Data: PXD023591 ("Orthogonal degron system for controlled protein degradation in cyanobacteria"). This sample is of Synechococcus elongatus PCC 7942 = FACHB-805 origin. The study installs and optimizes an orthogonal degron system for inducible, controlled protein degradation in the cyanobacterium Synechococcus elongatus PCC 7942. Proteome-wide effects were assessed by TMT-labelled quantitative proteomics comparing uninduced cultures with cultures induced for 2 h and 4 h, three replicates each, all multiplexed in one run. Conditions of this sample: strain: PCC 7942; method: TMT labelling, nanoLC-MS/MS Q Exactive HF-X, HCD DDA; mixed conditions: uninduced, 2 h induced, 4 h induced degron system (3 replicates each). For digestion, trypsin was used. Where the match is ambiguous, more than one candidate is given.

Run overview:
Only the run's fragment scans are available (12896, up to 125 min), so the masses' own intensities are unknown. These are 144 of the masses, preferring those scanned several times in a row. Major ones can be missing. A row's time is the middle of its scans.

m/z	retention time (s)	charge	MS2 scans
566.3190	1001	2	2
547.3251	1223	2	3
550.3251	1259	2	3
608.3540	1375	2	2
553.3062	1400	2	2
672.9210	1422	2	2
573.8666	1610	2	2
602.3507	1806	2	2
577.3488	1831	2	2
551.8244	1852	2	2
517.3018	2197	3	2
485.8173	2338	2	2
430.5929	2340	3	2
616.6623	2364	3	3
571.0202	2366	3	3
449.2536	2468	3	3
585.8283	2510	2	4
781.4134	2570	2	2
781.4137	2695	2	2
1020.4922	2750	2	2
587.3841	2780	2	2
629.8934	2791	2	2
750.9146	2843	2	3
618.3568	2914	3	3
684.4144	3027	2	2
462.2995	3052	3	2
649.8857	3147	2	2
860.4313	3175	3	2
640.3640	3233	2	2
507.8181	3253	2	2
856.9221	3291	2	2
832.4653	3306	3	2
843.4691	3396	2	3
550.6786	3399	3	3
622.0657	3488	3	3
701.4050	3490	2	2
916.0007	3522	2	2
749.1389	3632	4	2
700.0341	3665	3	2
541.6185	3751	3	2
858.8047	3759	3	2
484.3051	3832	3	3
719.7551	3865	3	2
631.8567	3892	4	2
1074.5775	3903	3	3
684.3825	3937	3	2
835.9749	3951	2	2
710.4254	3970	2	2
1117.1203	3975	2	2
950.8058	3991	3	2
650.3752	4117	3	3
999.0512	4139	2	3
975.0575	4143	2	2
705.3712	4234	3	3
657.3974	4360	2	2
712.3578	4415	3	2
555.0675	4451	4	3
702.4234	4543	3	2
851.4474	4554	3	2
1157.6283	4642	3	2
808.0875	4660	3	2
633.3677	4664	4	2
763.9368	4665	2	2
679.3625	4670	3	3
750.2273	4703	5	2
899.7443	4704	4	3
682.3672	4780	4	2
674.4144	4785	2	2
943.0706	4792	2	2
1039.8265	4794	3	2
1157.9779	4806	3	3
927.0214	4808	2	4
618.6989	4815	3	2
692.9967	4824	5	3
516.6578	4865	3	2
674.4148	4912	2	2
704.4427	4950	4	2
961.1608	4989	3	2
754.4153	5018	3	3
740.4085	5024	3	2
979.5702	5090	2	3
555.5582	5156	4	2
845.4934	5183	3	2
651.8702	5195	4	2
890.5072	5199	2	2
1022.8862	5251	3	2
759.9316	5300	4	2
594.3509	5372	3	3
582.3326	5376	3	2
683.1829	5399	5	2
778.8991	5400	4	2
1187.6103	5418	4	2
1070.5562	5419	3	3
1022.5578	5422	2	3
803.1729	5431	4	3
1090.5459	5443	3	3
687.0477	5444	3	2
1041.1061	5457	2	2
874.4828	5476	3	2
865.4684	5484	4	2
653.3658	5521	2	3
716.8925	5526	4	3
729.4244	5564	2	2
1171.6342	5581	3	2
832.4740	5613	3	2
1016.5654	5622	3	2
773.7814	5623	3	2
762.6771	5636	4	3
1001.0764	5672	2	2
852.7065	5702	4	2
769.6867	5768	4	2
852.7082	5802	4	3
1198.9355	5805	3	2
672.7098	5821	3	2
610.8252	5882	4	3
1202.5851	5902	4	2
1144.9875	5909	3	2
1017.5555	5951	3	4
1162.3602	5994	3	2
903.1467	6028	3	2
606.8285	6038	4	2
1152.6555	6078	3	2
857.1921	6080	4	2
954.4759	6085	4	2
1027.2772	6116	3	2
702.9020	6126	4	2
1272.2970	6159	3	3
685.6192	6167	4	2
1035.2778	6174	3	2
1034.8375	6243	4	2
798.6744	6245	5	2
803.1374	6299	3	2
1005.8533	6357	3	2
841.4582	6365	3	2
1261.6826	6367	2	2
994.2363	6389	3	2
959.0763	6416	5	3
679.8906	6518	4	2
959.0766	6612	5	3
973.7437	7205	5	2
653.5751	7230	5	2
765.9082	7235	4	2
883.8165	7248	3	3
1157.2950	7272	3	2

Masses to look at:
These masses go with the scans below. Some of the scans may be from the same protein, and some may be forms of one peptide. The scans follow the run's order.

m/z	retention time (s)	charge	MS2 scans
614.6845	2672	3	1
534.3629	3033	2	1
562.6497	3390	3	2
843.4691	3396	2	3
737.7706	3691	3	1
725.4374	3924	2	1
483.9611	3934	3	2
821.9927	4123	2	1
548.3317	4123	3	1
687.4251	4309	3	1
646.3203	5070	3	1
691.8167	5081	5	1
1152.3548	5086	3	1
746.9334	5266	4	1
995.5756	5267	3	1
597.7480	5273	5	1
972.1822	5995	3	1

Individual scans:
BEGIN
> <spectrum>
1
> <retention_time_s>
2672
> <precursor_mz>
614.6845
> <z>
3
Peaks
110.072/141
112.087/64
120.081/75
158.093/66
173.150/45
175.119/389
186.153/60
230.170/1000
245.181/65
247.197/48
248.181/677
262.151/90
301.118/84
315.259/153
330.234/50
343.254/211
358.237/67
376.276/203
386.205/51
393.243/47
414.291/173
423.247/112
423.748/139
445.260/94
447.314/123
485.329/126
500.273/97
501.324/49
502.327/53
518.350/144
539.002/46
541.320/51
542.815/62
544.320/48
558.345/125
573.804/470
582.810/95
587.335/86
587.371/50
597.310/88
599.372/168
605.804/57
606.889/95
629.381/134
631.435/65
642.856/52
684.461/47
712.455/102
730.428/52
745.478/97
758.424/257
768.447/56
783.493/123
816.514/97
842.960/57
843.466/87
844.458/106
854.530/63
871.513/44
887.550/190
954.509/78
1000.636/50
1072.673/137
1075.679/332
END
Fragment ions:
175.12	y1 +R
393.24	y6^2
542.82	y9^2 +LGE
642.86	y11^2 +AE
445.26	b2 +[TMT6plex]-QS
558.35	b3 +I
629.38	b4 +A
758.42	b5 +E
871.51	b6 +L
158.09	y1-17
768.45	y6-17
954.51	y8-17
541.32	b3-17
330.23	a1
730.43	a5
112.09	immonium R-17
230.17	whole tag
Leading candidate: [TMT6plex]-QSIAELGENIQVRR (0.99)

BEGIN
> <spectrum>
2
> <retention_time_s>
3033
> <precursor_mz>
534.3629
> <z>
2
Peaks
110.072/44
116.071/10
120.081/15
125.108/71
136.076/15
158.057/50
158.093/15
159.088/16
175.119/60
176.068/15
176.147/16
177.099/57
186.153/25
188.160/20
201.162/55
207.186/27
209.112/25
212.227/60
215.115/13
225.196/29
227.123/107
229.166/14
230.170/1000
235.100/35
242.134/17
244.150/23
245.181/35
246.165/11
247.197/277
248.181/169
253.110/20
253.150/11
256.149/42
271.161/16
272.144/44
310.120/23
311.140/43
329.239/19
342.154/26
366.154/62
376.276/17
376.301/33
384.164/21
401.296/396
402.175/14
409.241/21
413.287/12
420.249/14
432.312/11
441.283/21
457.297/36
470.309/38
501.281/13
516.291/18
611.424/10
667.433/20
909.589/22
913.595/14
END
Fragment ions:
175.12	y1 +R
611.42	y5
329.24	b1 +[TMT6plex]-V
457.30	b2 +Q
667.43	b4 +PL
158.09	y1-17
230.17	whole tag
Leading candidate: [TMT6plex]-VQPLILR (0.90)

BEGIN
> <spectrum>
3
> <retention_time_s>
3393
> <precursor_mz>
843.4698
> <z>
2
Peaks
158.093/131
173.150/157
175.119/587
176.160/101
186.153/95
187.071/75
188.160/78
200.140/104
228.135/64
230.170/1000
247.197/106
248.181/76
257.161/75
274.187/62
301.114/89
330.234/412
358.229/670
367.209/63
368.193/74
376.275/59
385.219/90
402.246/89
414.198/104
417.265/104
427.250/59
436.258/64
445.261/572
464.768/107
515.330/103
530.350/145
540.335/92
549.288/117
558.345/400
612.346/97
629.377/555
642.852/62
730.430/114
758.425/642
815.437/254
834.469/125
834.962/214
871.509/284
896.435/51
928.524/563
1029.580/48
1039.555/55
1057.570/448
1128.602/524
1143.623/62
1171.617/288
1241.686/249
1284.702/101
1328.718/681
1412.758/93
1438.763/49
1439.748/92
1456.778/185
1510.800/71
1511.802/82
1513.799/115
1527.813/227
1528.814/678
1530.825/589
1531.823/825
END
Relative to scan 1, this peptide measures about 156.11 Da lighter. The peaks in common include that scan's b2, b3, b4, b5, b6 and y1. Moved by the same mass, divided by the ion's charge: scan 1's y9^2 to 464.77 (y8^2 here).
Fragment ions:
175.12	y1 +R
274.19	y2 +V
402.25	y3 +Q
515.33	y4 +I
815.44	y7 +GEN
464.77	y8^2 +L
1128.60	y10 +AE
1241.69	y11 +I
1328.72	y12 +S
358.23	b1 +[TMT6plex]-Q
445.26	b2 +S
558.35	b3 +I
629.38	b4 +A
758.43	b5 +E
871.51	b6 +L
928.52	b7 +G
1057.57	b8 +E
1171.62	b9 +N
1284.70	b10 +I
1412.76	b11 +Q
158.09	y1-17
257.16	y2-17
385.22	y3-17
427.25	b2-18
540.34	b3-18
1039.56	b8-18
330.23	a1
417.27	a2
530.35	a3
730.43	a5
1029.58	a8
1143.62	a9
834.47	p-18^2
834.96	p-17^2
187.07	int. GE
200.14	int. NI-28
228.14	int. NI
301.11	int. GEN
414.20	int. LGEN
230.17	whole tag
Leading candidate: [TMT6plex]-QSIAELGENIQVR (0.99)

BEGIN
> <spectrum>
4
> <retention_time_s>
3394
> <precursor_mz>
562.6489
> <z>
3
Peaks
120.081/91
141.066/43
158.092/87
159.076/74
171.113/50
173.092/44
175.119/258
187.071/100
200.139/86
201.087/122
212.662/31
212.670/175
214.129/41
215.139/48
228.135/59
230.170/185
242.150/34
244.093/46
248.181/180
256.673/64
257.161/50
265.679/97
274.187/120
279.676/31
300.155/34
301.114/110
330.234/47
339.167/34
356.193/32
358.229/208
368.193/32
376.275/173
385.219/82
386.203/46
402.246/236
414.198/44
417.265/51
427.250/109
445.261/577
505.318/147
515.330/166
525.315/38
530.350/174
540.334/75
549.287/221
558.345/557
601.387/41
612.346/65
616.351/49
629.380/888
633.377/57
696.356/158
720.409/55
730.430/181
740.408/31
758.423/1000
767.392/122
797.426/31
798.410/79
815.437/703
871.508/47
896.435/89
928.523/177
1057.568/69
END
Same neutral mass as scan 3, in a different charge state and at about the same time. The peaks in common include scan 3's b6, b7, b8, y1, y2, y3, y4 and y7.
Fragment ions:
175.12	y1 +R
274.19	y2 +V
402.25	y3 +Q
515.33	y4 +I
815.44	y7 +GEN
358.23	b1 +[TMT6plex]-Q
445.26	b2 +S
558.35	b3 +I
629.38	b4 +A
758.42	b5 +E
871.51	b6 +L
928.52	b7 +G
1057.57	b8 +E
158.09	y1-17
257.16	y2-17
385.22	y3-17
797.43	y7-18
798.41	y7-17
427.25	b2-18
540.33	b3-18
740.41	b5-18
330.23	a1
417.27	a2
530.35	a3
601.39	a4
730.43	a5
159.08	int. GE-28
171.11	int. LG
173.09	int. AE-28
187.07	int. GE
200.14	int. NI-28
201.09	int. AE
228.14	int. NI
242.15	int. IQ
244.09	int. EN
300.16	int. ELG
301.11	int. GEN
356.19	int. NIQ
414.20	int. LGEN
230.17	whole tag
Leading candidate: [TMT6plex]-QSIAELGENIQVR (0.99)

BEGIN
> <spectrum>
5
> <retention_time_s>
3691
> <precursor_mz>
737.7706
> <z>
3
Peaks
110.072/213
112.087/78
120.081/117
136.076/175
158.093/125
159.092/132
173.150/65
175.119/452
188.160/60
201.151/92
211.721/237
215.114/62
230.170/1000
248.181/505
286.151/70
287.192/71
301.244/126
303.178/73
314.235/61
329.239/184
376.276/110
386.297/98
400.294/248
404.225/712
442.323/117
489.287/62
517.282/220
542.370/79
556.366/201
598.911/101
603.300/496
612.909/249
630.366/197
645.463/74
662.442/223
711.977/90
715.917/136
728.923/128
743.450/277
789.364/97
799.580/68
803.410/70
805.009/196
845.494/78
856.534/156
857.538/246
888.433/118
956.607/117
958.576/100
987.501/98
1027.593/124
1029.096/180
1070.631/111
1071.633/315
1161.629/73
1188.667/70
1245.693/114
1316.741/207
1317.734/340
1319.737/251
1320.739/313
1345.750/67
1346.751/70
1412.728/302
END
Fragment ions:
175.12	y1 +R
303.18	y2 +Q
603.30	y4 +WN
789.36	y6 +AD
888.43	y7 +V
987.50	y8 +V
1412.73	y13
329.24	b1 +[TMT6plex]-V
442.32	b2 +L
799.58	b3 +K[TMT6plex]
400.29	b3^2
556.37	b7^2
612.91	b8^2 +L
662.44	b9^2 +V
711.98	b10^2 +V
805.01	b12^2 +AD
158.09	y1-17
286.15	y2-17
301.24	a1
112.09	immonium R-17
159.09	immonium W
230.17	whole tag
Leading candidate: [TMT6plex]-VLK[TMT6plex]PGGTLVVADWNQR (0.99)
Likely interfering peptide: [TMT6plex]-GTELLLVDTAGR (2+), giving y4 404.23, b3 517.28, b4 630.37, b5 743.45, b6 856.53, b8 1070.63

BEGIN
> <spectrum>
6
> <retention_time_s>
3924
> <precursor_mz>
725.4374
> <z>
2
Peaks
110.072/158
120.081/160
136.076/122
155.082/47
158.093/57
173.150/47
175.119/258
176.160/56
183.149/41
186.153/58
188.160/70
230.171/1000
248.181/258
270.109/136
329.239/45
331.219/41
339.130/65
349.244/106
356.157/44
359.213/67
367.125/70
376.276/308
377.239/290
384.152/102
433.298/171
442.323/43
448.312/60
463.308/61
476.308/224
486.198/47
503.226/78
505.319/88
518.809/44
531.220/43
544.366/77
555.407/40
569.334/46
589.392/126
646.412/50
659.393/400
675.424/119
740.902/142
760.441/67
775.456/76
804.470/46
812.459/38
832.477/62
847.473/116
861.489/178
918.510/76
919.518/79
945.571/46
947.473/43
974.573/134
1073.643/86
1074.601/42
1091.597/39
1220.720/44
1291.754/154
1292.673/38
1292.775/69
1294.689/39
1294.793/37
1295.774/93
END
Fragment ions:
376.28	y1 +K[TMT6plex]
505.32	y2 +E
675.42	y4 +GI
804.47	y5 +E
861.49	y6 +G
974.57	y7 +L
1073.64	y8 +V
377.24	b1 +[TMT6plex]-F
476.31	b2 +V
589.39	b3 +L
646.41	b4 +G
775.46	b5 +E
832.48	b6 +G
1074.60	b8 +IE
349.24	a1
448.31	a2
120.08	immonium F
230.17	whole tag
Leading candidate: [TMT6plex]-FVLGEGIEK[TMT6plex] (0.99)

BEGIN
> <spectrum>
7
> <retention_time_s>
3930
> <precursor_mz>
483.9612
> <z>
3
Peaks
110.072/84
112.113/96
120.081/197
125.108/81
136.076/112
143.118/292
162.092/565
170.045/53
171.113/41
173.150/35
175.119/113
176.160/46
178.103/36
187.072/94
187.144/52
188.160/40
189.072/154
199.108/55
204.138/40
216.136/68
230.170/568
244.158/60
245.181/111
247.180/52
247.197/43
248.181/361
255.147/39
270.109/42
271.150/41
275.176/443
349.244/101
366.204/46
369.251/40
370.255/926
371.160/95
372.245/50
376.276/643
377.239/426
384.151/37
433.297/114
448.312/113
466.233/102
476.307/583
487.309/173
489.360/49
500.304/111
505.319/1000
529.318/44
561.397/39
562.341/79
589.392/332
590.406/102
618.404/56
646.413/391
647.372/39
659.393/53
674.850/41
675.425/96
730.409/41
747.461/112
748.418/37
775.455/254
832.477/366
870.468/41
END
Same neutral mass as scan 6, in a different charge state and at about the same time. Recurring here: scan 6's b2, b3, b4, b5, b6, y1, y2 and y4.
Fragment ions:
376.28	y1 +K[TMT6plex]
505.32	y2 +E
618.40	y3 +I
675.43	y4 +G
377.24	b1 +[TMT6plex]-F
476.31	b2 +V
589.39	b3 +L
646.41	b4 +G
775.46	b5 +E
832.48	b6 +G
487.31	y2-18
244.16	y2-18^2
349.24	a1
448.31	a2
561.40	a3
747.46	a5
143.12	int. LG-28
171.11	int. LG
187.07	int. GE
120.08	immonium F
230.17	whole tag
Leading candidate: [TMT6plex]-FVLGEGIEK[TMT6plex] (0.99)

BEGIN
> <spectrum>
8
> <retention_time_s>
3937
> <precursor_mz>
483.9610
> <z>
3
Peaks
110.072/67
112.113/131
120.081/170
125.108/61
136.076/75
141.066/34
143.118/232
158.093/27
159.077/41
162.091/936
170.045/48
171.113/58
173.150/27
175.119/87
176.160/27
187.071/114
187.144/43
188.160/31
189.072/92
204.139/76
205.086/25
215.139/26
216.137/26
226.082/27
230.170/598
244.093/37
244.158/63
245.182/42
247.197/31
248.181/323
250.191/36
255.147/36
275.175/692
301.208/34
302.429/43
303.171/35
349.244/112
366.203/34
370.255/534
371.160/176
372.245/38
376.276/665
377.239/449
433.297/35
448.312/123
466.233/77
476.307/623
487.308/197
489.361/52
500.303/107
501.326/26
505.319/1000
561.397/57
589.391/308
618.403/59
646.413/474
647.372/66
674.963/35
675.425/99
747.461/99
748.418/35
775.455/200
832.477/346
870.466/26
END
The same precursor as scan 7 and at about the same time. Shared peaks include scan 7's b3, b4, b5, b6, y1, y2, y3 and y4.
Fragment ions:
376.28	y1 +K[TMT6plex]
505.32	y2 +E
618.40	y3 +I
675.43	y4 +G
377.24	b1 +[TMT6plex]-F
476.31	b2 +V
589.39	b3 +L
646.41	b4 +G
775.46	b5 +E
832.48	b6 +G
487.31	y2-18
244.16	y2-18^2
349.24	a1
448.31	a2
561.40	a3
747.46	a5
143.12	int. LG-28
159.08	int. GE-28
171.11	int. LG
187.07	int. GE
226.08	int. GEG-18
244.09	int. GEG
120.08	immonium F
230.17	whole tag
Leading candidate: [TMT6plex]-FVLGEGIEK[TMT6plex] (0.99)

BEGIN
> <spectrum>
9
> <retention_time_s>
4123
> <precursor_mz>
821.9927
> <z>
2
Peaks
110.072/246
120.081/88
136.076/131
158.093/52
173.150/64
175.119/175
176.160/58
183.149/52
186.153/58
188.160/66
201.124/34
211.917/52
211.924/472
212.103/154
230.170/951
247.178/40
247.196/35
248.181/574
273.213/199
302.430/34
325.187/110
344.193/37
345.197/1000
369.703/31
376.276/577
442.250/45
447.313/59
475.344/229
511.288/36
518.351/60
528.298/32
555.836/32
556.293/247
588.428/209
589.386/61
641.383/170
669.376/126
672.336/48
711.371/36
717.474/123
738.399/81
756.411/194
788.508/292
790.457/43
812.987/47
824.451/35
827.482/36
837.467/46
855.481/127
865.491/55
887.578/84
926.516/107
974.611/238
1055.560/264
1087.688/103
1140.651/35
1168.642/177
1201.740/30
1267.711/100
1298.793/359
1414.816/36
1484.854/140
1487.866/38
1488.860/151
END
Fragment ions:
376.28	y1 +K[TMT6plex]
475.34	y2 +V
588.43	y3 +L
717.47	y4 +E
788.51	y5 +A
887.58	y6 +V
974.61	y7 +S
1087.69	y8 +I
1201.74	y9 +N
1298.79	y10 +P
345.20	b1 +[TMT6plex]-D
442.25	b2 +P
556.29	b3 +N
669.38	b4 +I
756.41	b5 +S
855.48	b6 +V
926.52	b7 +A
1055.56	b8 +E
1168.64	b9 +L
1267.71	b10 +V
641.38	y10-17^2
738.40	b5-18
837.47	b6-18
528.30	a3
827.48	a6
1140.65	a9
812.99	p-18^2
201.12	int. IS
212.10	int. PN
325.19	int. PNI
511.29	int. PNISV
230.17	whole tag
Leading candidate: [TMT6plex]-DPNISVAELVK[TMT6plex] (0.99)

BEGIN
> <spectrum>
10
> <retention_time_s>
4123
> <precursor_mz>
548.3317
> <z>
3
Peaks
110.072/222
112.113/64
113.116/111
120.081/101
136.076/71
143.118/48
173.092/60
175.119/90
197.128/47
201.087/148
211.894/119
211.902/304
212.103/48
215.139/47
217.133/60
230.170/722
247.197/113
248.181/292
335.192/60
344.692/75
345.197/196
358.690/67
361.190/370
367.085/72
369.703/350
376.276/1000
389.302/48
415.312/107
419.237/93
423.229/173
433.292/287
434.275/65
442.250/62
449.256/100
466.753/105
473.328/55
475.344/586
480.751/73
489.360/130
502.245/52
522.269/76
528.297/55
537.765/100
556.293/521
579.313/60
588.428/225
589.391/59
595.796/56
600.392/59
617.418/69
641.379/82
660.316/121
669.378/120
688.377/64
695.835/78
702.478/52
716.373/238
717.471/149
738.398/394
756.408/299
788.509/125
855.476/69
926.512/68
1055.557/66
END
Same neutral mass as scan 9, at another charge and at about the same time. Shared peaks include scan 9's b6, b7, b8, y1, y2, y3, y4 and y5.
Fragment ions:
376.28	y1 +K[TMT6plex]
475.34	y2 +V
588.43	y3 +L
717.47	y4 +E
788.51	y5 +A
345.20	b1 +[TMT6plex]-D
442.25	b2 +P
556.29	b3 +N
669.38	b4 +I
756.41	b5 +S
855.48	b6 +V
926.51	b7 +A
1055.56	b8 +E
641.38	y10-17^2
738.40	b5-18
528.30	a3
173.09	int. AE-28
201.09	int. AE
212.10	int. PN
230.17	whole tag
Leading candidate: [TMT6plex]-DPNISVAELVK[TMT6plex] (0.99)

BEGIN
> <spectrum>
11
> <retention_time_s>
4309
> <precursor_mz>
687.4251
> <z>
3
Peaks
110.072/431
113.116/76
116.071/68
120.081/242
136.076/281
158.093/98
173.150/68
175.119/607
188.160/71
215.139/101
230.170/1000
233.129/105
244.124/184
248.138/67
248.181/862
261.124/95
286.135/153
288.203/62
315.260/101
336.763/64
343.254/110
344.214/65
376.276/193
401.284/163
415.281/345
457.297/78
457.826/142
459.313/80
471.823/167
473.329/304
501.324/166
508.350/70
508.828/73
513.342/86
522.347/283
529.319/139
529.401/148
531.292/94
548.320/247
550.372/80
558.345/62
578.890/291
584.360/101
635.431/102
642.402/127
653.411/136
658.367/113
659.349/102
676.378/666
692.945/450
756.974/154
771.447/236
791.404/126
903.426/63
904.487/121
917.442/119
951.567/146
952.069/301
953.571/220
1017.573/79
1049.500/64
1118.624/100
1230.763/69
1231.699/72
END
Fragment ions:
175.12	y1 +R
288.20	y2 +I
548.32	y4 +PY
676.38	y5 +Q
791.40	y6 +D
904.49	y7 +L
1017.57	y8 +L
1118.62	y9 +T
1231.70	y10 +L
343.25	b1 +[TMT6plex]-L
415.28	b3^2 +K[TMT6plex]E
471.82	b4^2 +L
522.35	b5^2 +T
578.89	b6^2 +L
635.43	b7^2 +L
692.95	b8^2 +D
756.97	b9^2 +Q
158.09	y1-17
531.29	y4-17
659.35	y5-17
513.34	b5-18^2
315.26	a1
215.14	int. LT
233.13	int. PY-28
261.12	int. PY
136.08	immonium Y
230.17	whole tag
Leading candidate: [TMT6plex]-LK[TMT6plex]ELTLLDQPYIR (0.99)

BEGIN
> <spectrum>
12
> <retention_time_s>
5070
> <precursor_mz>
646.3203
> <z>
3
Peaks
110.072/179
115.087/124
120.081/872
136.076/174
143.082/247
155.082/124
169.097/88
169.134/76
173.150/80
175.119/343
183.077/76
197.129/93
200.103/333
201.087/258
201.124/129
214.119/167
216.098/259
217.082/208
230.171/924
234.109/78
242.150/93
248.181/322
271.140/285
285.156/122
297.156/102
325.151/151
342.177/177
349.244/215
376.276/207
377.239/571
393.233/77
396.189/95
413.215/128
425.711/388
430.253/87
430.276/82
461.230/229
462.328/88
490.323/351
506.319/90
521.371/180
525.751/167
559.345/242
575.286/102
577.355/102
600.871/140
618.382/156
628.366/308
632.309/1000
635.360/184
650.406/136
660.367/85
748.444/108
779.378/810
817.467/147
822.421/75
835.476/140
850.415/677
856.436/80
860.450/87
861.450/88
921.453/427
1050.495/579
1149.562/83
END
Fragment ions:
234.11	y2 +QS
430.25	b2 +[TMT6plex]-AE
632.31	b4 +SD
779.38	b5 +F
850.42	b6 +A
921.45	b7 +A
1050.50	b8 +E
1149.56	b9 +V
216.10	y2-18
217.08	y2-17
822.42	a6
214.12	int. AAA
242.15	int. VAA
271.14	int. AAQ
285.16	int. AAAA
342.18	int. AAQA
120.08	immonium F
230.17	whole tag
Leading candidate: [TMT6plex]-AESDFAAEVAAQAAAAQS (0.90)

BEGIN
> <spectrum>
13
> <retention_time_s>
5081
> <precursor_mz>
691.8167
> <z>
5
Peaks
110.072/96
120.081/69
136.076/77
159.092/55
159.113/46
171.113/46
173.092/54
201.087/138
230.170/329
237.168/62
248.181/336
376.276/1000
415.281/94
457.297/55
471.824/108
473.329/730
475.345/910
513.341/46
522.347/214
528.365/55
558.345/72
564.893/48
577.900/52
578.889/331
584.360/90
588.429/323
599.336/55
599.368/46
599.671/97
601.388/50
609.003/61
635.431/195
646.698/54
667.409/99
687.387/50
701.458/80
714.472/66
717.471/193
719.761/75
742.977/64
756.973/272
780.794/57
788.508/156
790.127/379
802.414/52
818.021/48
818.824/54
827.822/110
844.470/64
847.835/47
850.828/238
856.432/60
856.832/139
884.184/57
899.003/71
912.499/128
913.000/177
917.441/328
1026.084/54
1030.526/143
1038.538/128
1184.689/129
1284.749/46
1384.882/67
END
Compared with scan 11, this peptide measures about 1394.79 Da heavier. Recurring here: that scan's b3^2, b4^2, b5^2, b6^2, b7^2 and b9^2.
Fragment ions:
376.28	y1 +K[TMT6plex]
475.35	y2 +V
588.43	y3 +L
717.47	y4 +E
788.51	y5 +A
415.28	b3^2 +[TMT6plex]-LK[TMT6plex]E
471.82	b4^2 +L
522.35	b5^2 +T
578.89	b6^2 +L
635.43	b7^2 +L
1384.88	b8 +D
756.97	b9^2 +Q
719.76	b14^3
1184.69	b16^2 +PN
790.13	b16^3
827.82	b17^3 +I
1284.75	b18^2 +S
856.83	b18^3
513.34	b5-18^2
171.11	int. VA
173.09	int. AE-28
201.09	int. AE
136.08	immonium Y
230.17	whole tag
Leading candidate: [TMT6plex]-LK[TMT6plex]ELTLLDQPYIRDPNISVAELVK[TMT6plex] (0.99)

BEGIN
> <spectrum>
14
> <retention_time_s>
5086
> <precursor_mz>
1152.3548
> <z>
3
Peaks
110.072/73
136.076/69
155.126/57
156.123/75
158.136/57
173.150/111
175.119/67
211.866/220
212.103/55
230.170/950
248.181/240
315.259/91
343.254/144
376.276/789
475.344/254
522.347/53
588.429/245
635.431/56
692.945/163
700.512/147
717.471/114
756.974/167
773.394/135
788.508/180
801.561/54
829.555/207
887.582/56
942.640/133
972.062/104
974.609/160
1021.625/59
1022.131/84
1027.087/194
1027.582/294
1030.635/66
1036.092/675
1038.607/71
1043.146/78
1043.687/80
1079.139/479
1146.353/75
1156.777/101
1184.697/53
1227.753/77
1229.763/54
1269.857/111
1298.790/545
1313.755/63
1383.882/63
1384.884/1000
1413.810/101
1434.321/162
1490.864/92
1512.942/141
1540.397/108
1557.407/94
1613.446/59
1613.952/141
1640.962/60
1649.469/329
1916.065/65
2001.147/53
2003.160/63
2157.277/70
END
Same neutral mass as scan 13, in a different charge state and at about the same time. Recurring here: scan 13's b8, b9^2, b16^2, y1, y2, y3, y4 and y5.
Fragment ions:
376.28	y1 +K[TMT6plex]
475.34	y2 +V
588.43	y3 +L
717.47	y4 +E
788.51	y5 +A
887.58	y6 +V
974.61	y7 +S
1298.79	y10 +PNI
1413.81	y11 +D
972.06	y15^2
1036.09	y16^2 +Q
1313.76	y21^2
343.25	b1 +[TMT6plex]-L
700.51	b2 +K[TMT6plex]
829.56	b3 +E
942.64	b4 +L
1043.69	b5 +T
522.35	b5^2
1156.78	b6 +L
1269.86	b7 +L
635.43	b7^2
1384.88	b8 +D
692.95	b8^2
1512.94	b9 +Q
756.97	b9^2
1021.63	b13^2
2157.28	b14 +D
1079.14	b14^2
1184.70	b16^2 +PN
1434.32	b21^2
1490.86	b22^2 +L
1540.40	b23^2 +V
1027.09	y16-18^2
1027.58	y16-17^2
315.26	a1
801.56	a3
1146.35	p-18^3
212.10	int. PN
136.08	immonium Y
230.17	whole tag
1022.13	b13^2 M+1
Leading candidate: [TMT6plex]-LK[TMT6plex]ELTLLDQPYIRDPNISVAELVK[TMT6plex] (0.99)

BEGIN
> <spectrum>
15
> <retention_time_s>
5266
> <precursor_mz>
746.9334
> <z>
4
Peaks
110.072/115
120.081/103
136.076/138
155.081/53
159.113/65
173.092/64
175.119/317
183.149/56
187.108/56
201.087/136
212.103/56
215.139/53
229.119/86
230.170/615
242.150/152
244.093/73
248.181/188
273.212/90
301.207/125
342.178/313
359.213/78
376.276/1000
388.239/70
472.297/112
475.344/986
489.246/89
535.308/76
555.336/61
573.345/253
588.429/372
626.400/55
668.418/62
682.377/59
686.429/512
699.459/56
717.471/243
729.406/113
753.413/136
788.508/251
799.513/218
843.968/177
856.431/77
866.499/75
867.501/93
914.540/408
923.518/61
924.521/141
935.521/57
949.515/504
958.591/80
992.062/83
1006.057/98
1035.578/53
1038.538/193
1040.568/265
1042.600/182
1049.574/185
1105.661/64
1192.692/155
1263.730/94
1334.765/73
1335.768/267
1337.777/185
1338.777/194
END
Relative to scan 14, the neutral mass is about 470.34 Da lighter. Shared peaks include scan 14's y1, y2, y3, y4 and y5. Shifted by that mass: that scan's b3 to 359.21 (b1 here), b4 to 472.30 (b2 here), b5 to 573.35 (b3 here), b6 to 686.43 (b4 here), b7 to 799.51 (b5 here).
Fragment ions:
376.28	y1 +K[TMT6plex]
475.34	y2 +V
588.43	y3 +L
717.47	y4 +E
788.51	y5 +A
729.41	y17^3
359.21	b1 +[TMT6plex]-E
472.30	b2 +L
573.35	b3 +T
686.43	b4 +L
799.51	b5 +L
914.54	b6 +D
1042.60	b7 +Q
843.97	b12^2
949.52	b14^2 +PN
1006.06	b15^2 +I
1049.57	b16^2 +S
699.46	y4-18
555.34	b3-18
668.42	b4-18
1040.57	b16-18^2
159.11	int. SV-28
173.09	int. AE-28
187.11	int. SV
201.09	int. AE
212.10	int. PN
215.14	int. LT
229.12	int. LD
244.09	int. DQ
136.08	immonium Y
230.17	whole tag
Leading candidate: [TMT6plex]-ELTLLDQPYIRDPNISVAELVK[TMT6plex] (0.99)
Likely interfering peptide: [TMT6plex]-ASFFAIGPLLAR (2+), giving y1 175.12, b2 388.24, b3 535.31, y6 626.40, b4 682.38, b5 753.41, b6 866.50, b7 923.52

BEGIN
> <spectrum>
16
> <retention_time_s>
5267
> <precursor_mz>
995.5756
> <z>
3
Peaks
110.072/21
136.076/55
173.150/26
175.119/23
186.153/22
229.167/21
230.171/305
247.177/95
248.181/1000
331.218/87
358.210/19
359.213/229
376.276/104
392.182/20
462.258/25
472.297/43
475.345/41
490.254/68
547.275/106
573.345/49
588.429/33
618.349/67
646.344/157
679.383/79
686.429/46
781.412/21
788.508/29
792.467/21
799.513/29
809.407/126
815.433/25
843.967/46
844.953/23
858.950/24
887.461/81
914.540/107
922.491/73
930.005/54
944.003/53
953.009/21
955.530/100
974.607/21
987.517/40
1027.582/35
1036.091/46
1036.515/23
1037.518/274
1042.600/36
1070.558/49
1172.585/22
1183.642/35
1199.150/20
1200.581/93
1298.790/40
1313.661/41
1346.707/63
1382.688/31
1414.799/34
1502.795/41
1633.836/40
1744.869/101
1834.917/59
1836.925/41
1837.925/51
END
Same neutral mass as scan 15, at another charge and at about the same time. The peaks in common include scan 15's b5, b6, b7, b12^2, y1, y2, y3 and y5.
Fragment ions:
376.28	y1 +K[TMT6plex]
475.35	y2 +V
588.43	y3 +L
788.51	y5 +AE
974.61	y7 +SV
1298.79	y10 +PNI
1036.09	y16^2
359.21	b1 +[TMT6plex]-E
472.30	b2 +L
573.35	b3 +T
686.43	b4 +L
799.51	b5 +L
914.54	b6 +D
1042.60	b7 +Q
843.97	b12^2
1199.15	b19^2
1027.58	y16-17^2
331.22	a1
136.08	immonium Y
230.17	whole tag
Leading candidate: [TMT6plex]-ELTLLDQPYIRDPNISVAELVK[TMT6plex] (0.99)

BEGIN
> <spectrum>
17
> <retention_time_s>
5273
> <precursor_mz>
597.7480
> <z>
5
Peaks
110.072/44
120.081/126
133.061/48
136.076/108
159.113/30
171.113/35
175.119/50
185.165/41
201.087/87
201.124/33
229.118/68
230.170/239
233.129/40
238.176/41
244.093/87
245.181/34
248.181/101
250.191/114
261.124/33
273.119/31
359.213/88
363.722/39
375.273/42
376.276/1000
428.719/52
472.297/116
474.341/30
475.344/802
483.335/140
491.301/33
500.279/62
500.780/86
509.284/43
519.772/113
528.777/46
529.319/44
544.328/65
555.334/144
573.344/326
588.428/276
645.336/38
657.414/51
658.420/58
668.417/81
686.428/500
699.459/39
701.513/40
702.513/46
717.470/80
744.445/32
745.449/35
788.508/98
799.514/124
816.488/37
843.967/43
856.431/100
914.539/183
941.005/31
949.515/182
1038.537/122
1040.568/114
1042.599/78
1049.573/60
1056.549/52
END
Same neutral mass as scan 15, in a different charge state and at about the same time. The peaks in common include scan 15's b12^2, b14^2, b16^2, y1, y2, y3, y4 and y5.
Fragment ions:
376.28	y1 +K[TMT6plex]
475.34	y2 +V
238.18	y2^2
588.43	y3 +L
717.47	y4 +E
788.51	y5 +A
359.21	b1 +[TMT6plex]-E
472.30	b2 +L
573.34	b3 +T
686.43	b4 +L
799.51	b5 +L
914.54	b6 +D
1042.60	b7 +Q
843.97	b12^2
949.52	b14^2 +PN
1049.57	b16^2 +IS
699.46	y4-18
555.33	b3-18
668.42	b4-18
941.01	b14-17^2
1040.57	b16-18^2
171.11	int. VA
201.09	int. AE
201.12	int. IS
229.12	int. LD
233.13	int. PY-28
244.09	int. DQ
261.12	int. PY
645.34	int. PYIRD
136.08	immonium Y
230.17	whole tag
Leading candidate: [TMT6plex]-ELTLLDQPYIRDPNISVAELVK[TMT6plex] (0.99)
Likely interfering peptide: [TMT6plex]-AAATISANSALIVK[TMT6plex] (3+), giving b4 544.33, b5 657.41, y4 701.51, b6 744.45

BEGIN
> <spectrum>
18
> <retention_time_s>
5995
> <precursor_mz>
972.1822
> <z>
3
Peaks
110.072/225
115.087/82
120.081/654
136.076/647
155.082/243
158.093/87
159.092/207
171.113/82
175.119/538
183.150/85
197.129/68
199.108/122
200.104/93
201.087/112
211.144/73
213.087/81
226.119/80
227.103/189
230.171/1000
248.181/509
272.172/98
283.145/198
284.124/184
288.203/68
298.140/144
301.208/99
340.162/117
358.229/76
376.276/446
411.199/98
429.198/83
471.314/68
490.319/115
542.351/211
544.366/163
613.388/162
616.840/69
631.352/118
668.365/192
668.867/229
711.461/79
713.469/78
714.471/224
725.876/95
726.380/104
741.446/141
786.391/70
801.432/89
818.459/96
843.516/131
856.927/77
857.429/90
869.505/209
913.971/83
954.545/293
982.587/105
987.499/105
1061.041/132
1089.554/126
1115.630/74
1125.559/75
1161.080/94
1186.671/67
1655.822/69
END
Fragment ions:
175.12	y1 +R
288.20	y2 +L
631.35	y5 +TNQ
1089.55	y9
358.23	b1 +[TMT6plex]-Q
542.35	b3 +AL
613.39	b4 +A
741.45	b5 +Q
869.51	b6 +Q
982.59	b7 +I
158.09	y1-17
159.09	immonium W
230.17	whole tag
Leading candidate: [TMT6plex]-QALAQQIVGSGEDWLTELDTNQLR (0.90)

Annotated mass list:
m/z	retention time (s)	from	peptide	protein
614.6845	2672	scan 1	[TMT6plex]-QSIAELGENIQVRR	tsf
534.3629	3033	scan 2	[TMT6plex]-VQPLILR	DEAD/DEAH box helicase-like (Q31PW5)
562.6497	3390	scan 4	[TMT6plex]-QSIAELGENIQVR	tsf
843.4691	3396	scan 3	[TMT6plex]-QSIAELGENIQVR	tsf
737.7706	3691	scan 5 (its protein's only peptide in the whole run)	[TMT6plex]-VLK[TMT6plex]PGGTLVVADWNQR	Delta(24)-sterol C-methyltransferase (Q31QP1) (rests on one peptide)
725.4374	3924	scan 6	[TMT6plex]-FVLGEGIEK[TMT6plex]	tsf
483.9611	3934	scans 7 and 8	[TMT6plex]-FVLGEGIEK[TMT6plex]	tsf
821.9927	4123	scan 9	[TMT6plex]-DPNISVAELVK[TMT6plex]	tsf
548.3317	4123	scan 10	[TMT6plex]-DPNISVAELVK[TMT6plex]	tsf
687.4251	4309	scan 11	[TMT6plex]-LK[TMT6plex]ELTLLDQPYIR	tsf
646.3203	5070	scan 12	[TMT6plex]-AESDFAAEVAAQAAAAQS	tsf
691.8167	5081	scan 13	[TMT6plex]-LK[TMT6plex]ELTLLDQPYIRDPNISVAELVK[TMT6plex]	tsf
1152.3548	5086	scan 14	[TMT6plex]-LK[TMT6plex]ELTLLDQPYIRDPNISVAELVK[TMT6plex]	tsf
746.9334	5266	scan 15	[TMT6plex]-ELTLLDQPYIRDPNISVAELVK[TMT6plex]	tsf
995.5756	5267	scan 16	[TMT6plex]-ELTLLDQPYIRDPNISVAELVK[TMT6plex]	tsf
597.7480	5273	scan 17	[TMT6plex]-ELTLLDQPYIRDPNISVAELVK[TMT6plex]	tsf
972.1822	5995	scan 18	[TMT6plex]-QALAQQIVGSGEDWLTELDTNQLR	DEAD/DEAH box helicase-like (Q31PW5)

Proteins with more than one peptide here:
- Scans 1, 3, 4, 6, 7, 8, 9, 10, 11, 12, 13, 14, 15, 16 and 17: 8 peptides of Elongation factor Ts (tsf, Q31K58). These scans cover residues 154-191 and 195-221 of its 221 residues.
- Scans 2 and 18: 2 peptides of DEAD/DEAH box helicase-like (Synpcc7942_0874, Q31PW5). These scans cover residues 744-750 and 980-1003 of its 1019 residues.